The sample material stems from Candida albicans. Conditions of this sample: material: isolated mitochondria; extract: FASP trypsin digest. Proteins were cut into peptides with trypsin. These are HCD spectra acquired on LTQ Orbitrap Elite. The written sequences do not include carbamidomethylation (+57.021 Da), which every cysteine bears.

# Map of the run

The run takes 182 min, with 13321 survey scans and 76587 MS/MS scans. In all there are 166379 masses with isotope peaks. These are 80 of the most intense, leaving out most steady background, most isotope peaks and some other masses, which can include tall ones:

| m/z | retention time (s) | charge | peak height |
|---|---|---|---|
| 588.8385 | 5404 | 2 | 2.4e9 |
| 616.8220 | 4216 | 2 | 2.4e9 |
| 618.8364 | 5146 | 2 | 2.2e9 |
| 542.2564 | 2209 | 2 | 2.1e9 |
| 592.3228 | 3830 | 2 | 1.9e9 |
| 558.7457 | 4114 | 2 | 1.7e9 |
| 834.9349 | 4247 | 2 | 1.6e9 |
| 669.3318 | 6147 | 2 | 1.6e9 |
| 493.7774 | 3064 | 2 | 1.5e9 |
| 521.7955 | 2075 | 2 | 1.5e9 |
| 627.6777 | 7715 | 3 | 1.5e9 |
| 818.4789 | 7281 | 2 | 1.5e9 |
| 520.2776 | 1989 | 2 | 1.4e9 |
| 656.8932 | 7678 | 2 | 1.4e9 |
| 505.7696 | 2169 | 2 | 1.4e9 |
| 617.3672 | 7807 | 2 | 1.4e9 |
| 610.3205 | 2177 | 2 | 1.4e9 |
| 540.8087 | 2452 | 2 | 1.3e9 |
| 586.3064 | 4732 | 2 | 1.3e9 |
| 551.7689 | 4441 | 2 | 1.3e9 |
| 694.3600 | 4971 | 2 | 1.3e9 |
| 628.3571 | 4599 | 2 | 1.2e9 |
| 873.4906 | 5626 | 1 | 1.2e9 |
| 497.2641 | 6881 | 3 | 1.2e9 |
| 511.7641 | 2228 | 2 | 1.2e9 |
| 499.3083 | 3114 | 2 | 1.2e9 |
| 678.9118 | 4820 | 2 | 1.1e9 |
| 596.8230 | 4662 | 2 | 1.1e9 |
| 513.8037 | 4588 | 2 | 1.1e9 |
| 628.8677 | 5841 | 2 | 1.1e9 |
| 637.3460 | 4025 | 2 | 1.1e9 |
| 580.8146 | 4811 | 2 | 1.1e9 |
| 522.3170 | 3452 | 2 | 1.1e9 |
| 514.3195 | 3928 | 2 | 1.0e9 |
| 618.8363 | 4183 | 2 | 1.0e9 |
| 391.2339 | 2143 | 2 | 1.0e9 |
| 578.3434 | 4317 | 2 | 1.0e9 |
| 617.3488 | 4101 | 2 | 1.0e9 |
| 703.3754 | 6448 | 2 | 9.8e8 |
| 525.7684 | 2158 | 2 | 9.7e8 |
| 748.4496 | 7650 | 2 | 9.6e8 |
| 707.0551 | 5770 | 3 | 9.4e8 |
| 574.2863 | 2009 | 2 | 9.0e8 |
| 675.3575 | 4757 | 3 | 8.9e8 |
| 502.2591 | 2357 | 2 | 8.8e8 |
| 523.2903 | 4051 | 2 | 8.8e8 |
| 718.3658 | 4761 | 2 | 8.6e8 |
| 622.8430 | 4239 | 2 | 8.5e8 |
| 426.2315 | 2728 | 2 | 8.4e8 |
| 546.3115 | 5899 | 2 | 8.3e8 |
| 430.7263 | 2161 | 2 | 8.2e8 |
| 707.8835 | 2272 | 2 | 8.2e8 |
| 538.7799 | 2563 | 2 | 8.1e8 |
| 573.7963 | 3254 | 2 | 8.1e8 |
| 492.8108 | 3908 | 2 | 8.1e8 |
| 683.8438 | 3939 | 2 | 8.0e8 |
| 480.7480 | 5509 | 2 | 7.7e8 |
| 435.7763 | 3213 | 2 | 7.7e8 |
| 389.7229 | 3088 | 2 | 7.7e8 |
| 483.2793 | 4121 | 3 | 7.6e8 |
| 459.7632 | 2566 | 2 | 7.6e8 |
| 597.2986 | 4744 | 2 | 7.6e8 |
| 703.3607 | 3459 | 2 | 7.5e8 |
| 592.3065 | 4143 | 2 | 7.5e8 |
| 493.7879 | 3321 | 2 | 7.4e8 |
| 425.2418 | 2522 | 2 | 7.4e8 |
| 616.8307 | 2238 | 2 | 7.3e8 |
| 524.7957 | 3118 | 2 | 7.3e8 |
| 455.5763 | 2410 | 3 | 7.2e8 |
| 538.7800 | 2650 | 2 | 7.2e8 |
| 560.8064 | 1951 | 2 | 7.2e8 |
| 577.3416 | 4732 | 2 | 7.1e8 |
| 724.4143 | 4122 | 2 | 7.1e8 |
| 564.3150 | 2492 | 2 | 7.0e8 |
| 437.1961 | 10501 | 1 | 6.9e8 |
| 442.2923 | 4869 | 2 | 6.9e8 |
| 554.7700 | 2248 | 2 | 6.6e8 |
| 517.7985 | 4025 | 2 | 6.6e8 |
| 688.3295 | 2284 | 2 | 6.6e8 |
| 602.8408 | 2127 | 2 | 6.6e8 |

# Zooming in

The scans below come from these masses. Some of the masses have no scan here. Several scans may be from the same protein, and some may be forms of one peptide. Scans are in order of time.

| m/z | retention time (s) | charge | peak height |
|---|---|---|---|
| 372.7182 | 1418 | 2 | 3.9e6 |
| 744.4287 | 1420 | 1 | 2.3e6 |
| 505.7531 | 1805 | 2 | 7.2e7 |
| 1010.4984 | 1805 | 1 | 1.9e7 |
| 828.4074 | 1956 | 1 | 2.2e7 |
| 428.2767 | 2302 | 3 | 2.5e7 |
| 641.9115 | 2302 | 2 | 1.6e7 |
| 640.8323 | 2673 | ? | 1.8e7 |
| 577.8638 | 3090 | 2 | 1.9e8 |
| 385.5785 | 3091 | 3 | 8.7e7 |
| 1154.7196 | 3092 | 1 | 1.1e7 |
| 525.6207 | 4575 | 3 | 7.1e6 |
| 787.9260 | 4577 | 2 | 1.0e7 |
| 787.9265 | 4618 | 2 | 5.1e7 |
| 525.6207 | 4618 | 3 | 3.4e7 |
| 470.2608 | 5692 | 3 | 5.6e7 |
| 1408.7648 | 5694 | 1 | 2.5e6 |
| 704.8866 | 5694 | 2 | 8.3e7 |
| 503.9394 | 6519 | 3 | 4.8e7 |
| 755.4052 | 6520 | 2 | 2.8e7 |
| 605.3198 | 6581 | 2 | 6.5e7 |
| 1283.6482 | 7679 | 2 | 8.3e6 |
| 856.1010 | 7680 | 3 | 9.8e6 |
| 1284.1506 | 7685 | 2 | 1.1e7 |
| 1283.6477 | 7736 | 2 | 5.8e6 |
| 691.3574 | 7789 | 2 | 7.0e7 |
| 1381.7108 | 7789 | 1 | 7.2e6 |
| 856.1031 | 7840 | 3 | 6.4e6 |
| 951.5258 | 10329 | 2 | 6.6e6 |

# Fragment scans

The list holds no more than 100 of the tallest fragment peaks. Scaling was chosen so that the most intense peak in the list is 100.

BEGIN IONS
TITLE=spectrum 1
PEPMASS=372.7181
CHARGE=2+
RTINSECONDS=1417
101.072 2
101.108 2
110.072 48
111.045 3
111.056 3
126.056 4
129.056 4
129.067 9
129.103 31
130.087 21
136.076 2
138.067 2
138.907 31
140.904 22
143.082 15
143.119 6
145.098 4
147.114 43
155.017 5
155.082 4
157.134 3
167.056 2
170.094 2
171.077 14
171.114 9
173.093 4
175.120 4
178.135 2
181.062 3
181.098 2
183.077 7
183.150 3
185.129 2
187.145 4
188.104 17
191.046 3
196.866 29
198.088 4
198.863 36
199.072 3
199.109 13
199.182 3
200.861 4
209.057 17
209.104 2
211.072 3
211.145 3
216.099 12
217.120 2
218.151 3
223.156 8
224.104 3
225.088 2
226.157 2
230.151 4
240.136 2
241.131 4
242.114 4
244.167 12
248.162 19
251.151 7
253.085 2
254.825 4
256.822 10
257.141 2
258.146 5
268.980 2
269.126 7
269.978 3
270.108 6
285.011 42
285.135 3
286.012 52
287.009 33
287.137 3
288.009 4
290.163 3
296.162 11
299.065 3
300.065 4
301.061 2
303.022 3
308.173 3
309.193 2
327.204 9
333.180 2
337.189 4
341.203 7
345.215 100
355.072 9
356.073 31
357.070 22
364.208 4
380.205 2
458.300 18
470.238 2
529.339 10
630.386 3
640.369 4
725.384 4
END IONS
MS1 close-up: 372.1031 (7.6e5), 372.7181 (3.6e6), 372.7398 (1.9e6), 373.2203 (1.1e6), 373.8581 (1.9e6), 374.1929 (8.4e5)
Ions assigned:
ion	m/z
y1	147.114
y2	248.162
y3	345.215
y4	458.300
y5	529.339
y6	630.386
b2	216.099
b3	287.137
y1-H2O	129.103
y1-NH3	130.087
y2-H2O	230.151
y3-H2O	327.204
b2-H2O	198.088
b2-NH3	199.072
b3-H2O	269.126
b3-NH3	270.108
a2	188.104
prec-NH3^2+	364.208
K immonium	101.108
Top candidate: NTAIPTK
Est. probability: 99%
Other contenders: none
From: Endoplasmic reticulum chaperone BIP (KAR2, A0A1D8PG96)

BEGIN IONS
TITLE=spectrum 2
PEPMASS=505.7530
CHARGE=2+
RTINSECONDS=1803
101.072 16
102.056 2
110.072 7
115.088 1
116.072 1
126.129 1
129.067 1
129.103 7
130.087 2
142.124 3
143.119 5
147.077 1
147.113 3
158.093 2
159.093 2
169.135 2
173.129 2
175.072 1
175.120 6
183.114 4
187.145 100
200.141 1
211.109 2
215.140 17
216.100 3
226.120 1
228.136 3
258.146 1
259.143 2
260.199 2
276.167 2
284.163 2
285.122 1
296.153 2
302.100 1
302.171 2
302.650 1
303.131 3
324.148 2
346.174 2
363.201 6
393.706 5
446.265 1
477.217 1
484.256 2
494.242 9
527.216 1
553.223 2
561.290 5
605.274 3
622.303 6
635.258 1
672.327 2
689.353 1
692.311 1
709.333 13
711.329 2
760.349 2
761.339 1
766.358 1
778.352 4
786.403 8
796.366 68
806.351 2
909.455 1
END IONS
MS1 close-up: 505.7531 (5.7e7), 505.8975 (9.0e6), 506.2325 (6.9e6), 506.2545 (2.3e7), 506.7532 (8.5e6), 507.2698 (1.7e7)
Ions assigned:
ion	m/z
y1	175.120
y2	276.167
y3	363.201
y4	494.242
y5	622.303
y6	709.333
y7	796.366
y8	909.455
b2	215.140
b3	302.171
y1-NH3	158.093
y2-NH3	259.143
y3-NH3	346.174
y4-NH3	477.217
y5-NH3	605.274
y5-H2O^2+	302.650
y6-NH3	692.311
y7-H2O	778.352
b3-H2O	284.163
a2	187.145
SS-CO internal	147.077
SS internal	175.072
SQ internal	216.100
SSQ-H2O internal	285.122
SSQ internal	303.131
Q immonium	101.072
Top candidate: TLSSQMSTR
Est. probability: 99%
Other contenders: none
From: Endoplasmic reticulum chaperone BIP (KAR2, A0A1D8PG96)

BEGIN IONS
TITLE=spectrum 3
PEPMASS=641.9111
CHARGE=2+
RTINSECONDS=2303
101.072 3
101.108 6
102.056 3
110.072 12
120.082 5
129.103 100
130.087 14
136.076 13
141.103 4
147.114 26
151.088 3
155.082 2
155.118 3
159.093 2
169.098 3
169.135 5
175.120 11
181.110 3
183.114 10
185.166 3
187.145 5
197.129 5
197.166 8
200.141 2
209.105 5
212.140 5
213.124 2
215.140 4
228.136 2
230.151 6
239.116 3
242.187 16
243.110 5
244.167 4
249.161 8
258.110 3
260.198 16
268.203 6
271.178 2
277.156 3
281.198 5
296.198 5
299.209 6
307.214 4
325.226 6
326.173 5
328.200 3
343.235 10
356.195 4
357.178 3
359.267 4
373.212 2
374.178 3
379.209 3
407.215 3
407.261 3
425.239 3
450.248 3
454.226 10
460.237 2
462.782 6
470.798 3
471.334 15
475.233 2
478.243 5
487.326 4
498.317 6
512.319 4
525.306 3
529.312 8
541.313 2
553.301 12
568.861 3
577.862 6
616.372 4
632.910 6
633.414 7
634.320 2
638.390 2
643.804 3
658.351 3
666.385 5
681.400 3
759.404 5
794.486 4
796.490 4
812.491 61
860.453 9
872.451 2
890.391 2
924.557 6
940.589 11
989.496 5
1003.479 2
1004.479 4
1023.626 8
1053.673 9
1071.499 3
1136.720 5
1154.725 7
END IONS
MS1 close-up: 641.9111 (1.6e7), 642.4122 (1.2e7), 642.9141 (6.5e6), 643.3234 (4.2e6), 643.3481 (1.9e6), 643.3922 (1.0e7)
Ions assigned:
ion	m/z
y1	147.114
y2	260.198
y3	359.267
y4	487.326
y5	616.372
y7	812.491
y8	940.589
y8^2+	470.798
y9	1053.673
y10	1154.725
y10^2+	577.862
b2	230.151
b3	343.235
b4	471.334
b7	796.490
b8	924.557
b8^2+	462.782
b9	1023.626
b9^2+	512.319
b10	1136.720
b10^2+	568.861
y1-H2O	129.103
y1-NH3	130.087
y2-H2O	242.187
y7-H2O	794.486
b2-H2O	212.140
b2-NH3	213.124
b3-H2O	325.226
a1	101.108
prec-H2O^2+	632.910
PVE internal	326.173
VEQ internal	357.178
PVEQV internal	553.301
PVEQVL internal	666.385
Q immonium	101.072
E immonium	102.056
prec-H2O^2+ 13C	633.414
Top candidate: KTLKPVEQVLK
Est. probability: 99%
Other contenders: none
From: Endoplasmic reticulum chaperone BIP (KAR2, A0A1D8PG96)

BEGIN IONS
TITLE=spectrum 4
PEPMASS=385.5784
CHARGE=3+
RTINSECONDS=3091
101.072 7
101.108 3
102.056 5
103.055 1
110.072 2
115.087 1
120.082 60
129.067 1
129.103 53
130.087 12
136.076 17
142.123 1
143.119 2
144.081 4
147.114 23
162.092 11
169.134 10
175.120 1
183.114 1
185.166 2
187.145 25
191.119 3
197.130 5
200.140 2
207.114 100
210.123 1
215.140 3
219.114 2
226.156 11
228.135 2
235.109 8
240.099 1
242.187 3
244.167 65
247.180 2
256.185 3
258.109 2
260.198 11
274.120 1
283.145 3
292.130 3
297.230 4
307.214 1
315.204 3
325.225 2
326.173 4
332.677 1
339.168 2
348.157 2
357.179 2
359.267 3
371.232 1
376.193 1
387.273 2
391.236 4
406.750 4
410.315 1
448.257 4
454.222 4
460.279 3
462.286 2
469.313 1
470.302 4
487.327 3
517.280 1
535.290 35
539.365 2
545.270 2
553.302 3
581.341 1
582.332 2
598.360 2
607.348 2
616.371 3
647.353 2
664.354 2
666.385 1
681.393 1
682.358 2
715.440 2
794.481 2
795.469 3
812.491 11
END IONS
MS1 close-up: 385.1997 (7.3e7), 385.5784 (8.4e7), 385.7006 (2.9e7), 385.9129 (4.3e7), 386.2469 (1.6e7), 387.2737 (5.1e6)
Compared with scan 3, this peptide measures about 128.09 Da lighter. Shared peaks include scan 3's y1, y2, y3, y4, y5 and y7. Shifted by that mass, divided by the ion's charge: that scan's b3 to 215.140 (b2 here), y8^2+ to 406.750 (y7^2+ here).
Ions assigned:
ion	m/z
y1	147.114
y2	260.198
y3	359.267
y4	487.327
y4^2+	244.167
y5	616.371
y6	715.440
y7	812.491
y7^2+	406.750
b2	215.140
y1-H2O	129.103
y1-NH3	130.087
y2-H2O	242.187
y4-H2O	469.313
y4-NH3	470.302
y5-H2O	598.360
y7-H2O	794.481
y7-NH3	795.469
y8-NH3^2+	462.286
b2-H2O	197.130
b3-H2O	325.225
a2	187.145
PVE internal	326.173
VEQ-H2O internal	339.168
VEQ internal	357.179
PVEQV internal	553.302
PVEQVL internal	666.385
Q immonium	101.072
K immonium	101.108
E immonium	102.056
Top candidate: TLKPVEQVLK
Est. probability: 99%
Other contenders: none
From: Endoplasmic reticulum chaperone BIP (KAR2, A0A1D8PG96)

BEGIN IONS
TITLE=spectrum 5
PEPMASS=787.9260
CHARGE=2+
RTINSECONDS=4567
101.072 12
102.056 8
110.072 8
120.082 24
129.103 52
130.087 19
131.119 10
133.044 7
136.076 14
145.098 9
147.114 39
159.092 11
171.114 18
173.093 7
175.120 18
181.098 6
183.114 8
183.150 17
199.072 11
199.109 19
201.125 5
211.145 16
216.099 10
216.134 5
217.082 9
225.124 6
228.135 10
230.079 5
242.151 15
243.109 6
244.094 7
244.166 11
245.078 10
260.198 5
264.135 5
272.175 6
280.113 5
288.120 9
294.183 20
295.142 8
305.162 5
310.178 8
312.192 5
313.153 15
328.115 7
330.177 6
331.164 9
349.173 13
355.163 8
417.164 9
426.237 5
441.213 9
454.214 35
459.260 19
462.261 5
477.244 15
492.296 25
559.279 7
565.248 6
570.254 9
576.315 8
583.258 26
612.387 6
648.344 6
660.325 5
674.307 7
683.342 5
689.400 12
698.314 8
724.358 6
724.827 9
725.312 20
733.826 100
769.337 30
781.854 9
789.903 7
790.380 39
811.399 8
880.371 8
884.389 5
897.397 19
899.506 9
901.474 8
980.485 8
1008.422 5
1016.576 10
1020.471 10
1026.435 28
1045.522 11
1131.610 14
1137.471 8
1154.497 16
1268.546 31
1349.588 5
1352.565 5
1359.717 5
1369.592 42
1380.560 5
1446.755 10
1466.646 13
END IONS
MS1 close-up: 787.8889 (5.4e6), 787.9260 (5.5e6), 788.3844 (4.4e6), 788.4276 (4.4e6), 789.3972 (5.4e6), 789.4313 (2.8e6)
Ions assigned:
ion	m/z
y1	175.120
y5	477.244
y6	576.315
y7	689.400
y10	1016.576
y11	1131.610
y13	1359.717
y14	1446.755
b2	216.134
b3	331.164
b5	559.279
b6	674.307
b2-NH3	199.109
b3-H2O	313.153
b4-H2O	426.237
Top candidate: KSDIDDIVLVGGSTR
Est. probability: 90%
Other contenders: none
From: Endoplasmic reticulum chaperone BIP (KAR2, A0A1D8PG96)
Probably mixed in: LNDDVNEEWISDK (2+, m/z 788.86): y1 147.114, b2 228.135, y3 349.173, y4 462.261, y5 648.344, y8 1020.471, y11 1349.588

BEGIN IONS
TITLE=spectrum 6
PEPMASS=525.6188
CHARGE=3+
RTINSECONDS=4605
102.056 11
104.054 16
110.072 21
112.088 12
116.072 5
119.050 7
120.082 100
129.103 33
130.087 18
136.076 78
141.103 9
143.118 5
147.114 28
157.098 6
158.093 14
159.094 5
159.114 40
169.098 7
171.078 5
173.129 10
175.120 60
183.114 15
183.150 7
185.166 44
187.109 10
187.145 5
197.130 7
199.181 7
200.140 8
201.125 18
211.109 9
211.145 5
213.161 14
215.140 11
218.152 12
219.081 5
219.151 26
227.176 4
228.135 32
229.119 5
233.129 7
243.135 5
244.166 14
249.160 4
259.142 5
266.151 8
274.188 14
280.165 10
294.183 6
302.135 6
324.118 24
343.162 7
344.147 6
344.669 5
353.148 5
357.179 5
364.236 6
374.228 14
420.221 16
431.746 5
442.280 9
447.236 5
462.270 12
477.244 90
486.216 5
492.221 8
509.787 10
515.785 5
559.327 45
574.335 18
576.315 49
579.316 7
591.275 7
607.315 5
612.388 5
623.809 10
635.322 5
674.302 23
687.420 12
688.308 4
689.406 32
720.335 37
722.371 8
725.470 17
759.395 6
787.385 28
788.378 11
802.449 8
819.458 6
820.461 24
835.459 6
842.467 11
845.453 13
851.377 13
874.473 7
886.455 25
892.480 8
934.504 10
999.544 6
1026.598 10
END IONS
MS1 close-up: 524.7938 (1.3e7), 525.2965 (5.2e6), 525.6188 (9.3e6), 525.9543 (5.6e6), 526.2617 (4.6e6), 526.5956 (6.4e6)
The same neutral mass as scan 5, at another charge. Shared peaks include that scan's b6, y1, y5, y6 and y7.
Ions assigned:
ion	m/z
y1	175.120
y4	420.221
y5	477.244
y6	576.315
y7	689.406
b6	674.302
b7	787.385
b8	886.455
b9	999.544
y1-NH3	158.093
y2-NH3	259.142
y9-H2O^2+	442.280
a7	759.395
DID internal	344.147
R-NH3 immonium	112.088
Top candidate: KSDIDDIVLVGGSTR
Est. probability: 99%
Other contenders: none
From: Endoplasmic reticulum chaperone BIP (KAR2, A0A1D8PG96)

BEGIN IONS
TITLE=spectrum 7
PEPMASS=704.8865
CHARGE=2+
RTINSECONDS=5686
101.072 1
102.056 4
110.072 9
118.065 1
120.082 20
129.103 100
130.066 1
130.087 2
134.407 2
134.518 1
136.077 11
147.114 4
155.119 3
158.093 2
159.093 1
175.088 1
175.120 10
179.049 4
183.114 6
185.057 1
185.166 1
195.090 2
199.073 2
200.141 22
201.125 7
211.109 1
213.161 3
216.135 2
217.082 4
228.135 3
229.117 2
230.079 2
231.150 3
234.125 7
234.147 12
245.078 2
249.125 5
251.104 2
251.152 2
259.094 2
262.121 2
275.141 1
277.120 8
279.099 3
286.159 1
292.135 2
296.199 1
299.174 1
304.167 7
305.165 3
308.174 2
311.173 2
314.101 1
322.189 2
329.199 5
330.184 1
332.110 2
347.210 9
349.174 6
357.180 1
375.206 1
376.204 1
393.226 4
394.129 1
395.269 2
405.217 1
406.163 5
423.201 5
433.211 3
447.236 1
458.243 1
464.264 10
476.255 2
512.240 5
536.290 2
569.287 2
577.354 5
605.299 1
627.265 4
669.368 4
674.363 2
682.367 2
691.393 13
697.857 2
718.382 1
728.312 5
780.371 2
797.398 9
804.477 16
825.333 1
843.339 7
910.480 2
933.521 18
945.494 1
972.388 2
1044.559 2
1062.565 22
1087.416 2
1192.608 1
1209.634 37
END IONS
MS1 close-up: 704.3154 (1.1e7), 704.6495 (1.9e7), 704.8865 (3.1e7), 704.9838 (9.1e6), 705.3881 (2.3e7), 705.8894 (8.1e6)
Ions assigned:
ion	m/z
y1	175.120
y2	322.189
y3	393.226
y4	464.264
y5	577.354
y6	691.393
y7	804.477
y8	933.521
y9	1062.565
y10	1209.634
y11^2+	669.368
b2	200.141
b3	347.210
b4	476.255
b5	605.299
b6	718.382
y1-NH3	158.093
y2-NH3	305.165
y3-NH3	376.204
y4-NH3	447.236
y6-NH3	674.363
y9-H2O	1044.559
y10-NH3	1192.608
b2-NH3	183.114
b3-H2O	329.199
b3-NH3	330.184
b4-H2O	458.243
LN internal	228.135
FE-CO internal	249.125
EE internal	259.094
FE internal	277.120
NIA internal	299.174
ELN internal	357.180
KFE internal	405.217
FEE internal	406.163
E immonium	102.056
F immonium	120.082
Top candidate: AKFEELNIAAFR
Est. probability: 99%
Other contenders: none
From: Endoplasmic reticulum chaperone BIP (KAR2, A0A1D8PG96)
Probably mixed in: NFLHGLDLNDEDTDYDSK (3+, m/z 704.31): y1 147.114, y2 234.147, b2 262.121, y3 349.174, b3 375.206, y4 512.240, b5 569.287, y5 627.265, b6 682.367, y6 728.312, b7 797.398, y7 843.339, b8 910.480, y8 972.388, y9 1087.416

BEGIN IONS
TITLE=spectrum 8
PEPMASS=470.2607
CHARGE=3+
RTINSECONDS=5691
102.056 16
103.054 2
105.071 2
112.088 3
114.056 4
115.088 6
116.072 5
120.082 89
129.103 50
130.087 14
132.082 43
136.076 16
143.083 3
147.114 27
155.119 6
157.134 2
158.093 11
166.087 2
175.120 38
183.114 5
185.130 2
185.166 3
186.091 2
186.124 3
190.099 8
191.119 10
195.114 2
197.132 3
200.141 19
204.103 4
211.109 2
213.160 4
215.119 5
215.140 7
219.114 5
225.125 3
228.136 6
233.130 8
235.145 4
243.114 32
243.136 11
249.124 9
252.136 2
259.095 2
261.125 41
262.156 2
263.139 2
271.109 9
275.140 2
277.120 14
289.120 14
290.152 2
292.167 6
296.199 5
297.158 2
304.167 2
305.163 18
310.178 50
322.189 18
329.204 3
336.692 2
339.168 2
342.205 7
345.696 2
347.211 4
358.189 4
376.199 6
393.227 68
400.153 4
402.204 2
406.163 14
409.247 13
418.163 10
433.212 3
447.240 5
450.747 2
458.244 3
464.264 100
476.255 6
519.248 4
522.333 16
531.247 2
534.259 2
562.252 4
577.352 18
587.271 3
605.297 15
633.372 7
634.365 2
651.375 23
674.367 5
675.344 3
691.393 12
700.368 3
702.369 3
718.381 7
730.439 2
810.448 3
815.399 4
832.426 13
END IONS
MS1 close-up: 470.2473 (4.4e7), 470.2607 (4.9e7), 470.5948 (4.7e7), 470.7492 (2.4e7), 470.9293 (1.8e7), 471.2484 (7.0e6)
Same neutral mass as scan 7, in a different charge state and at about the same time. The peaks in common include that scan's b5, b6, y1, y2, y3, y4, y5 and y6.
Ions assigned:
ion	m/z
y1	175.120
y2	322.189
y3	393.227
y4	464.264
y5	577.352
y6	691.393
b2	200.141
b3	347.211
b4	476.255
b5	605.297
b6	718.381
b7	832.426
y1-NH3	158.093
y2-NH3	305.163
y3-NH3	376.199
y4-NH3	447.240
y6-NH3	674.367
b2-NH3	183.114
b4-H2O	458.244
b6-H2O	700.368
b7-NH3	815.399
AA-CO internal	115.088
AA internal	143.083
IA-CO internal	157.134
IA internal	185.130
AF-CO internal	191.119
EL-CO internal	215.140
AF internal	219.114
EL-H2O internal	225.125
LN internal	228.136
EL internal	243.136
FE-CO internal	249.124
EE internal	259.095
FE internal	277.120
AAF internal	290.152
FEE internal	406.163
FEEL internal	519.248
KFEE internal	534.259
E immonium	102.056
R-NH3 immonium	112.088
F immonium	120.082
Top candidate: AKFEELNIAAFR
Est. probability: 99%
Other contenders: none
From: Endoplasmic reticulum chaperone BIP (KAR2, A0A1D8PG96)

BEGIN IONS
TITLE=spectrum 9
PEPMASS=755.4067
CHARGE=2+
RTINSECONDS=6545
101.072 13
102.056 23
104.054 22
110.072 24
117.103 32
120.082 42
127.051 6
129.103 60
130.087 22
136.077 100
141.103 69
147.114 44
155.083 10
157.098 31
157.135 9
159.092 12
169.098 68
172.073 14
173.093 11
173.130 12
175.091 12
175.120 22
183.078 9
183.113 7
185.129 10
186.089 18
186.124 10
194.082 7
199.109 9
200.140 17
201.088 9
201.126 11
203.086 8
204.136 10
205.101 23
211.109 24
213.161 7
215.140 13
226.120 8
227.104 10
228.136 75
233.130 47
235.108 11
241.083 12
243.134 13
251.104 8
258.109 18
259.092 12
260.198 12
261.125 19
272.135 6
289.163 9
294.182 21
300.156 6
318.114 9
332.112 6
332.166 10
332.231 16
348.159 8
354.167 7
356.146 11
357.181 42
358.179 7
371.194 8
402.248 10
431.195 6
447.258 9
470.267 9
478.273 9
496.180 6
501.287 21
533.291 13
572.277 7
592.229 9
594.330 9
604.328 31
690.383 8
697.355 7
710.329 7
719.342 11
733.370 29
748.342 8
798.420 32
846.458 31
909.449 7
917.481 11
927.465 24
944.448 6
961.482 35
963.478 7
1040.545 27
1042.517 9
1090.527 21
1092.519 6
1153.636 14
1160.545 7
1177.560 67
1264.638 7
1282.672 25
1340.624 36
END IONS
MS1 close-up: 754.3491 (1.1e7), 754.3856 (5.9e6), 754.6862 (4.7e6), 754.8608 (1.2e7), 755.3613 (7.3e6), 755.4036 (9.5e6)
Ions assigned:
ion	m/z
y1	147.114
y3	332.231
y4	447.258
y5	594.330
y7	798.420
y8	927.465
y9	1040.545
y10	1153.636
y11	1282.672
b2	228.136
b3	357.181
b4	470.267
y1-H2O	129.103
y1-NH3	130.087
y8-H2O	909.449
y12-NH3^2+	697.355
b2-NH3	211.109
a2	200.140
LEG internal	300.156
QEL internal	371.194
Q immonium	101.072
E immonium	102.056
F immonium	120.082
Top candidate: VQELLEGFFDGKK
Est. probability: 99%
Other contenders: none
From: Endoplasmic reticulum chaperone BIP (KAR2, A0A1D8PG96)

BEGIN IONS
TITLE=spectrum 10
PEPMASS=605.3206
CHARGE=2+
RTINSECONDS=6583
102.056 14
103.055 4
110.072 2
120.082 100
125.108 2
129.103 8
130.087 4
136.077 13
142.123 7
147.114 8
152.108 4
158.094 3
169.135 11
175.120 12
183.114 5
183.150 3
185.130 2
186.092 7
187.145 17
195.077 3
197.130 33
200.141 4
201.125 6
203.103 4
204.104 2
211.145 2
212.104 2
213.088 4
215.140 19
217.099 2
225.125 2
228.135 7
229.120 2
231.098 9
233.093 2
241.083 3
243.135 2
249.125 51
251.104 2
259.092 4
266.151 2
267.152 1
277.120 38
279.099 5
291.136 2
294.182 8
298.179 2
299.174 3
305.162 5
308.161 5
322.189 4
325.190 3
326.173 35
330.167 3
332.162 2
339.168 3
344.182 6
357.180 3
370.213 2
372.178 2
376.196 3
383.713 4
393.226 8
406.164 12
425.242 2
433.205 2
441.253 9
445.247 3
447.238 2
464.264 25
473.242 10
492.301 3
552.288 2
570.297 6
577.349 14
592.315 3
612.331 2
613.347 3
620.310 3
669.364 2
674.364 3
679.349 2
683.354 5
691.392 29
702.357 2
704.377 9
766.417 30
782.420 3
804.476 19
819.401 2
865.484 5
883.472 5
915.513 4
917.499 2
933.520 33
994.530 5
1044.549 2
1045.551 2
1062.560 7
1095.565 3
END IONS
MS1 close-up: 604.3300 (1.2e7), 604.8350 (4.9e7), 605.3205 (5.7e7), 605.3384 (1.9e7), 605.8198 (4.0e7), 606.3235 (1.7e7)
Relative to scan 7, this peptide measures about 199.13 Da lighter. Shared peaks include scan 7's y2, y3, y4, y5, y6, y7, y8 and y9. Shifted by that mass: that scan's b4 to 277.120 (b2 here), b5 to 406.164 (b3 here).
Ions assigned:
ion	m/z
y1	175.120
y2	322.189
y3	393.226
y4	464.264
y5	577.349
y6	691.392
y7	804.476
y8	933.520
y9	1062.560
b2	277.120
b3	406.164
y1-NH3	158.094
y2-NH3	305.162
y3-NH3	376.196
y4-NH3	447.238
y6-NH3	674.364
y8-H2O	915.513
y9-H2O	1044.549
a2	249.125
IA internal	185.130
LN-CO internal	200.141
EL-H2O internal	225.125
LN internal	228.135
EE-CO internal	231.098
EE-H2O internal	241.083
EL internal	243.135
EE internal	259.092
NIA internal	299.174
ELN-H2O internal	339.168
ELN internal	357.180
NIAA internal	370.213
EEL internal	372.178
E immonium	102.056
F immonium	120.082
y9-H2O 13C	1045.551
Top candidate: FEELNIAAFR
Est. probability: 99%
Other contenders: none
From: Endoplasmic reticulum chaperone BIP (KAR2, A0A1D8PG96)
Probably mixed in: LTEVPVEFFK (2+, m/z 604.84): y1 147.114, b2 215.140, y2 294.182, b3 344.182, y3 441.253, y4 570.297, y5 669.364, y6 766.417, y7 865.484, y8 994.530

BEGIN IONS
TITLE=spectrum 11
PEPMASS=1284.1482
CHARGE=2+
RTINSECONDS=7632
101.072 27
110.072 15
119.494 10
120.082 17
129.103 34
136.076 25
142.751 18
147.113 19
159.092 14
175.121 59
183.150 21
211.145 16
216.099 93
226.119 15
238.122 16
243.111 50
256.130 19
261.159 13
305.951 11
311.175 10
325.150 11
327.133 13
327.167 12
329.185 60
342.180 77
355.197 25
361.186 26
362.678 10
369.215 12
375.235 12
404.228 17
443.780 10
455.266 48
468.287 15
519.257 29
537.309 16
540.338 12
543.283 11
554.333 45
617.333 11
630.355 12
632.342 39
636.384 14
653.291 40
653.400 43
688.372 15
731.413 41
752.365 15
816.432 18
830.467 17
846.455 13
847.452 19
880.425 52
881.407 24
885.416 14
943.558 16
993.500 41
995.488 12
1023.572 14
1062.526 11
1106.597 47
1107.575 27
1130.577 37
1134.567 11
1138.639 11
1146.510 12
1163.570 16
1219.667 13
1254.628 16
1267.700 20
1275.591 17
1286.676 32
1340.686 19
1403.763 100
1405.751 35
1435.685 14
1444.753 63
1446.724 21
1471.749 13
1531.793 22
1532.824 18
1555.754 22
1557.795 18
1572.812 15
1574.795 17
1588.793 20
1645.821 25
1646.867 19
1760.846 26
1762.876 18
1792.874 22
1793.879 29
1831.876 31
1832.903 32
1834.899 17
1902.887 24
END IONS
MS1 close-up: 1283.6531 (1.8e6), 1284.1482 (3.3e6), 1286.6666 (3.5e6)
Ions assigned:
ion	m/z
y1	175.121
y3	361.186
y5	653.291
y6	752.365
y7	880.425
y8	993.500
y9	1106.597
y12	1403.763
y13	1532.824
y14	1646.867
y16	1832.903
b2	216.099
b3	329.185
b15	1574.795
b3-H2O	311.175
b11-H2O	1146.510
Q immonium	101.072
F immonium	120.082
Y immonium	136.076
Top candidate: SQIFSTAADNQ[Deamidated]PTVLIQVYEGER
Est. probability: 65%
Other contenders: SQIFSTAADN[Deamidated]QPTVLIQVYEGER 30%; SQIFSTAADNQPTVLIQVYEGER picked at isotope +1 5%
From: Endoplasmic reticulum chaperone BIP (KAR2, A0A1D8PG96)

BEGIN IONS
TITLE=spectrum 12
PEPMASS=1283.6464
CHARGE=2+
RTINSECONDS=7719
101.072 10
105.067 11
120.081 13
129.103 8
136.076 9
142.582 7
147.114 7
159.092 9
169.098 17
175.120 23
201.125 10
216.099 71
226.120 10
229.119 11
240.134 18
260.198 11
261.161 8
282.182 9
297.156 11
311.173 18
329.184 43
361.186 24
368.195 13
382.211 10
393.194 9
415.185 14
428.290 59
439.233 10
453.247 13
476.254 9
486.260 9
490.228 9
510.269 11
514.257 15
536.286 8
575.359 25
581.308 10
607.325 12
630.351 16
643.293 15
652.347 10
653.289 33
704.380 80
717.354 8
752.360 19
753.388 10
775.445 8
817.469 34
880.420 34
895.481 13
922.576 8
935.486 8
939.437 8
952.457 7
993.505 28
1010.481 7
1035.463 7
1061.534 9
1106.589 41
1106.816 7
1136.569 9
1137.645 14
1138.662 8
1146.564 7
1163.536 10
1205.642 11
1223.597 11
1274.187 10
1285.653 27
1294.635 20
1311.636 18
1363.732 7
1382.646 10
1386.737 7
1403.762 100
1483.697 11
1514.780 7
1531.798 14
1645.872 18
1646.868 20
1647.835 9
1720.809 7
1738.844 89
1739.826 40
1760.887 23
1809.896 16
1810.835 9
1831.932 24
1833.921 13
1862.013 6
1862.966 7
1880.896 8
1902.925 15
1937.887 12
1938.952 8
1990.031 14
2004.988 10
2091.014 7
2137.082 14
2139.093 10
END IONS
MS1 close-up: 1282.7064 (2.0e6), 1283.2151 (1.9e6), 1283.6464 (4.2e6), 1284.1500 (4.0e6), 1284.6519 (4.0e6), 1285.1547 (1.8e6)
Ions assigned:
ion	m/z
y1	175.120
y3	361.186
y4	490.228
y5	653.289
y6	752.360
y7	880.420
y8	993.505
y9	1106.589
y10	1205.642
y12	1403.762
y13	1531.798
y14	1645.872
y15	1760.887
y16	1831.932
b2	216.099
b3	329.184
b4	476.254
b11	1163.536
y12-NH3	1386.737
y13-NH3	1514.780
b3-H2O	311.173
b7-H2O	717.354
Q immonium	101.072
F immonium	120.081
Y immonium	136.076
y14 13C	1646.868
Top candidate: SQIFSTAADNQPTVLIQVYEGER
Est. probability: 99%
Other contenders: none
From: Endoplasmic reticulum chaperone BIP (KAR2, A0A1D8PG96)

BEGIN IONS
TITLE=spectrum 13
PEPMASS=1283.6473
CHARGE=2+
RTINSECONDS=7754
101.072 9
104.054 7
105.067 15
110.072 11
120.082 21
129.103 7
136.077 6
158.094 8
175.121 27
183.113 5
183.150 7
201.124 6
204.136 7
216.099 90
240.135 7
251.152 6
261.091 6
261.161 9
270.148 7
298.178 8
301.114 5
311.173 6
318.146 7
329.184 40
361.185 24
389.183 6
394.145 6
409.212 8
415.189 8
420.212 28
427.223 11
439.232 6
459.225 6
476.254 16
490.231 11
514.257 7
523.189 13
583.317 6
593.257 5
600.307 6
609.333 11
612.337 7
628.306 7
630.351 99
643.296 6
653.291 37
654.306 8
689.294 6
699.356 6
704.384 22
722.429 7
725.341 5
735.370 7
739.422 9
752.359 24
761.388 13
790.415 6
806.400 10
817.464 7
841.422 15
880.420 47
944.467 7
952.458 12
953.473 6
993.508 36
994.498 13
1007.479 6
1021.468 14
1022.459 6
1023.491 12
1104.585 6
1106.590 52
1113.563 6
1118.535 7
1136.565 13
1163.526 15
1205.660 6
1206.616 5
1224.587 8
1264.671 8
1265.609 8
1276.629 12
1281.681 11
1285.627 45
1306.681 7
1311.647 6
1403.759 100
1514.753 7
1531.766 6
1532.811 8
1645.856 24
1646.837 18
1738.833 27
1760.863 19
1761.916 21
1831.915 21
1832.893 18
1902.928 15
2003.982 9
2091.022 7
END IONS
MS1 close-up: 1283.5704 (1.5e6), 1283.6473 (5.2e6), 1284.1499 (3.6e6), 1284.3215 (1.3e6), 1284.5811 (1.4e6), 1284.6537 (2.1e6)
The same precursor as scan 12. Shared peaks include scan 12's y7, y8, y9, y10, y12, y14, y15 and y16.
Ions assigned:
ion	m/z
y1	175.121
y3	361.185
y4	490.231
y5	653.291
y6	752.359
y7	880.420
y8	993.508
y9	1106.590
y10	1205.660
y11	1306.681
y12	1403.759
y14	1645.856
y15	1760.863
y16	1831.915
y17	1902.928
y18	2003.982
y19	2091.022
b2	216.099
b3	329.184
b4	476.254
b7	735.370
b8	806.400
b11	1163.526
y1-NH3	158.094
b3-H2O	311.173
b4-NH3	459.225
TV-H2O internal	183.113
TV internal	201.124
IF internal	261.161
PTV internal	298.178
ADN internal	301.114
Q immonium	101.072
F immonium	120.082
Y immonium	136.077
Top candidate: SQIFSTAADNQPTVLIQVYEGER
Est. probability: 99%
Other contenders: none
From: Endoplasmic reticulum chaperone BIP (KAR2, A0A1D8PG96)

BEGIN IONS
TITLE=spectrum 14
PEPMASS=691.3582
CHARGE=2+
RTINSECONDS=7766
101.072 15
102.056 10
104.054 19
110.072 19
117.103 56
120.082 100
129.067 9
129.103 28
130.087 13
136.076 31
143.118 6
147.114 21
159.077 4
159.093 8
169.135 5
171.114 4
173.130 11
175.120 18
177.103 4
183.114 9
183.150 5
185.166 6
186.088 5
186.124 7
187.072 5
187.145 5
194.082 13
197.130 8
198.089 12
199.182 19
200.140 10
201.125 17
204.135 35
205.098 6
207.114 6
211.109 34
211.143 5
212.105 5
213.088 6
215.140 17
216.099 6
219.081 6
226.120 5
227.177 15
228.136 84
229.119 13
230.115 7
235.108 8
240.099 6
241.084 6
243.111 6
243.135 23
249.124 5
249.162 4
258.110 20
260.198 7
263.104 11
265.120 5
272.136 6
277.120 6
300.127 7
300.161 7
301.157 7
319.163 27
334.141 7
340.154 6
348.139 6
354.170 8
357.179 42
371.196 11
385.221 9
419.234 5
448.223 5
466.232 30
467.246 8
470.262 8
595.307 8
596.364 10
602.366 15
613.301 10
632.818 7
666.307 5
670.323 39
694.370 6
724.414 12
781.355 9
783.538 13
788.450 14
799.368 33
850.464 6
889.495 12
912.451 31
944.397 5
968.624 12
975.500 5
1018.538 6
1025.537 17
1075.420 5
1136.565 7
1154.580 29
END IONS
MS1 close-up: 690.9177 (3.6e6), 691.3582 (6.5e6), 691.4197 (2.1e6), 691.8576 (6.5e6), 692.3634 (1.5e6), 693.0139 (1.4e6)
Compared with scan 9, the neutral mass is about 128.10 Da lighter. The peaks in common include that scan's b2, b3, b4 and y1. Moved by the same mass: scan 9's y3 to 204.135 (y2 here), y4 to 319.163 (y3 here), y5 to 466.232 (y4 here), y7 to 670.323 (y6 here), y8 to 799.368 (y7 here).
Ions assigned:
ion	m/z
y1	147.114
y2	204.135
y3	319.163
y4	466.232
y5	613.301
y6	670.323
y7	799.368
y8	912.451
y9	1025.537
y10	1154.580
b2	228.136
b3	357.179
b4	470.262
y1-H2O	129.103
y1-NH3	130.087
y2-H2O	186.124
y4-H2O	448.223
y7-H2O	781.355
y10-H2O	1136.565
y11-H2O^2+	632.818
b2-NH3	211.109
b3-NH3	340.154
a2	200.140
EG-CO internal	159.077
GF-CO internal	177.103
EG internal	187.072
LL-CO internal	199.182
GF internal	205.098
EL-CO internal	215.140
LL internal	227.177
QE-CO internal	230.115
FD-CO internal	235.108
QE-H2O internal	240.099
EL internal	243.135
QE internal	258.110
FD internal	263.104
EGF internal	334.141
QEL internal	371.196
Q immonium	101.072
E immonium	102.056
F immonium	120.082
Top candidate: VQELLEGFFDGK
Est. probability: 99%
Other contenders: none
From: Endoplasmic reticulum chaperone BIP (KAR2, A0A1D8PG96)

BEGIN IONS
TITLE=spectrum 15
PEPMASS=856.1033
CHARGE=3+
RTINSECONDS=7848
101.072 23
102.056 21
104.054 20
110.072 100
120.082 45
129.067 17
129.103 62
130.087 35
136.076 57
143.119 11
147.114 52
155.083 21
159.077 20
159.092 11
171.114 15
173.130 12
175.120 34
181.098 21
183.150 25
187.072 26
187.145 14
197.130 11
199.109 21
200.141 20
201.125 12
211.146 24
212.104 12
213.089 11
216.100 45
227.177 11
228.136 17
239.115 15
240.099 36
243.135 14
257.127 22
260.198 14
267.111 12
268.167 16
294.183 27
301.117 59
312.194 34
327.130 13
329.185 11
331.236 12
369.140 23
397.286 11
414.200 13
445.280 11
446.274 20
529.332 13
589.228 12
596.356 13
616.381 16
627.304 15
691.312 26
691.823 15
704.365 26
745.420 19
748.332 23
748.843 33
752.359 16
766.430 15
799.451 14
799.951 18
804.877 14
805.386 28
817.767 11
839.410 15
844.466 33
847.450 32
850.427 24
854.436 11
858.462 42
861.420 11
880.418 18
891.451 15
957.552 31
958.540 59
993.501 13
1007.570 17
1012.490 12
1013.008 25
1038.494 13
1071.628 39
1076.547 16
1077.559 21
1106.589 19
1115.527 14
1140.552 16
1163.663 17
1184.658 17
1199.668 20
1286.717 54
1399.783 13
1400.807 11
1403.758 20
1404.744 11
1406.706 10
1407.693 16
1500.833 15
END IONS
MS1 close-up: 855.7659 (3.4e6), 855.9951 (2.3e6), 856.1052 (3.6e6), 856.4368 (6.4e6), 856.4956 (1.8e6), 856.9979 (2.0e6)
Ions assigned:
ion	m/z
y1	147.114
y2	260.198
y3	331.236
y4	445.280
y6^2+	294.183
y8	844.466
y9	957.552
y11	1184.658
y18^2+	1012.490
y19^2+	1076.547
b2	187.072
b3	301.117
b4	414.200
b10	1115.527
b12^2+	691.312
b13^2+	748.332
b14^2+	804.877
b15^2+	861.420
y1-H2O	129.103
y1-NH3	130.087
b8-H2O	839.410
a2	159.077
AAN internal	257.127
Q immonium	101.072
E immonium	102.056
H immonium	110.072
Top candidate: DANLKDSIEEHENLIEQAANALK picked at isotope +1
Est. probability: 90%
Other contenders: none
From: Uncharacterized protein (CAALFM_C700350CA, A0A1D8PQJ8)

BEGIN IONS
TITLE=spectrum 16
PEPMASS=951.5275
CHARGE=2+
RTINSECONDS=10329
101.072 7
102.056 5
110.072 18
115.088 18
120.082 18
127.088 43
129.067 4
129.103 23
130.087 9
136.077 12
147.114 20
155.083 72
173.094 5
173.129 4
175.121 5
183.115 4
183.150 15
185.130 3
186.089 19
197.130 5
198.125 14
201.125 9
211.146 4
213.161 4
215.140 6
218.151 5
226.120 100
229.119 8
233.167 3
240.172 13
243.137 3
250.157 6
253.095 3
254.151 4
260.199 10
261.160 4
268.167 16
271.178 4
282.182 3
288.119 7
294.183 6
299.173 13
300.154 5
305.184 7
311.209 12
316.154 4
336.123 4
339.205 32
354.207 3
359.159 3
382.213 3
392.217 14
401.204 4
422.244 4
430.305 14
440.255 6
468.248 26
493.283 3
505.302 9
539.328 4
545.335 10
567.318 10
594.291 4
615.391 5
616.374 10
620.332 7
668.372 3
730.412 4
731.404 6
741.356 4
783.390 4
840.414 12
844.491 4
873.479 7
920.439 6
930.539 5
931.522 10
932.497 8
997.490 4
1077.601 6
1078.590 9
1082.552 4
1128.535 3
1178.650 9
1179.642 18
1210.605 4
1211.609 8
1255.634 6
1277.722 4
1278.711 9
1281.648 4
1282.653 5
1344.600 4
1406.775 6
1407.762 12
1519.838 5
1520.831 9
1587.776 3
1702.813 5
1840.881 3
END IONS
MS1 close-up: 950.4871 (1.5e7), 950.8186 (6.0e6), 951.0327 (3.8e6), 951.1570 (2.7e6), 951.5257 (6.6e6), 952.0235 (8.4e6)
Ions assigned:
ion	m/z
y1	147.114
y2	260.199
y4	430.305
y5	545.335
y6	616.374
y7	731.404
y8	844.491
y9	931.522
y10	1078.590
y11	1179.642
y12	1278.711
y13	1407.762
y14	1520.831
y16^2+	873.479
b3	254.151
b4	382.213
y1-NH3	130.087
a2	129.103
SLD internal	316.154
PQI internal	339.205
PQIE internal	468.248
PQIEV internal	567.318
PQIEVT internal	668.372
Q immonium	101.072
E immonium	102.056
F immonium	120.082
Top candidate: GVPQIEVTFSLDAN[Deamidated]GILK
Est. probability: 90%
Other contenders: none
From: Endoplasmic reticulum chaperone BIP (KAR2, A0A1D8PG96)

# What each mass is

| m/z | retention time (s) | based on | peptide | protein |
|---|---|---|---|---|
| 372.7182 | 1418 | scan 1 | NTAIPTK | KAR2 |
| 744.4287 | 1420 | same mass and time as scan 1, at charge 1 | NTAIPTK | KAR2 |
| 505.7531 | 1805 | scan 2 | TLSSQMSTR | KAR2 |
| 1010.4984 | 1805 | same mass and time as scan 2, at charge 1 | TLSSQMSTR | KAR2 |
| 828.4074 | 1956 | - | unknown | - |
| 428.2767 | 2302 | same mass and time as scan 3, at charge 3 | KTLKPVEQVLK | KAR2 |
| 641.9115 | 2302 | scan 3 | KTLKPVEQVLK | KAR2 |
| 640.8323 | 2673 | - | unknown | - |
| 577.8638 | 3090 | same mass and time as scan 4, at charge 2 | TLKPVEQVLK | KAR2 |
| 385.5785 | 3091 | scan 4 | TLKPVEQVLK | KAR2 |
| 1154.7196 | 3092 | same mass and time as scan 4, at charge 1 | TLKPVEQVLK | KAR2 |
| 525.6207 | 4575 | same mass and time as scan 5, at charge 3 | KSDIDDIVLVGGSTR | KAR2 |
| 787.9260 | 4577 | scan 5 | KSDIDDIVLVGGSTR | KAR2 |
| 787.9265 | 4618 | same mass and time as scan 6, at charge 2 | KSDIDDIVLVGGSTR | KAR2 |
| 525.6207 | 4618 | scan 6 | KSDIDDIVLVGGSTR | KAR2 |
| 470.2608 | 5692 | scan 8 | AKFEELNIAAFR | KAR2 |
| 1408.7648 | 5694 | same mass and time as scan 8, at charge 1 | AKFEELNIAAFR | KAR2 |
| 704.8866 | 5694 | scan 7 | AKFEELNIAAFR | KAR2 |
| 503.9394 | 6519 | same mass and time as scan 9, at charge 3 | VQELLEGFFDGKK | KAR2 |
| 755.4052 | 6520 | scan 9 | VQELLEGFFDGKK | KAR2 |
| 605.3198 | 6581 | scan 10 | FEELNIAAFR | KAR2 |
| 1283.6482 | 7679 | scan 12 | SQIFSTAADNQPTVLIQVYEGER | KAR2 |
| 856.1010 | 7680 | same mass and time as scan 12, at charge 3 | SQIFSTAADNQPTVLIQVYEGER | KAR2 |
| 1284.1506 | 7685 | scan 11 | SQIFSTAADNQ[Deamidated]PTVLIQVYEGER (modification uncertain) | KAR2 |
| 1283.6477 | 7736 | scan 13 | SQIFSTAADNQPTVLIQVYEGER | KAR2 |
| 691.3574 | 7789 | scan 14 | VQELLEGFFDGK | KAR2 |
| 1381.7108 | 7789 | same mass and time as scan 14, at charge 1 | VQELLEGFFDGK | KAR2 |
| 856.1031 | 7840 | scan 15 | DANLKDSIEEHENLIEQAANALK picked at isotope +1 | Uncharacterized protein (A0A1D8PQJ8) |
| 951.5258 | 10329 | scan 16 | GVPQIEVTFSLDAN[Deamidated]GILK | KAR2 |

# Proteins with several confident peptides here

- Scans 1, 2, 3, 4, 5, 6, 7, 8, 9, 10, 11, 12, 13, 14 and 16: 11 peptides of Endoplasmic reticulum chaperone BIP (KAR2, A0A1D8PG96). These scans cover residues 317-325, 344-366, 372-386, 390-402, 459-465, 467-489 and 512-529 of its 687 residues.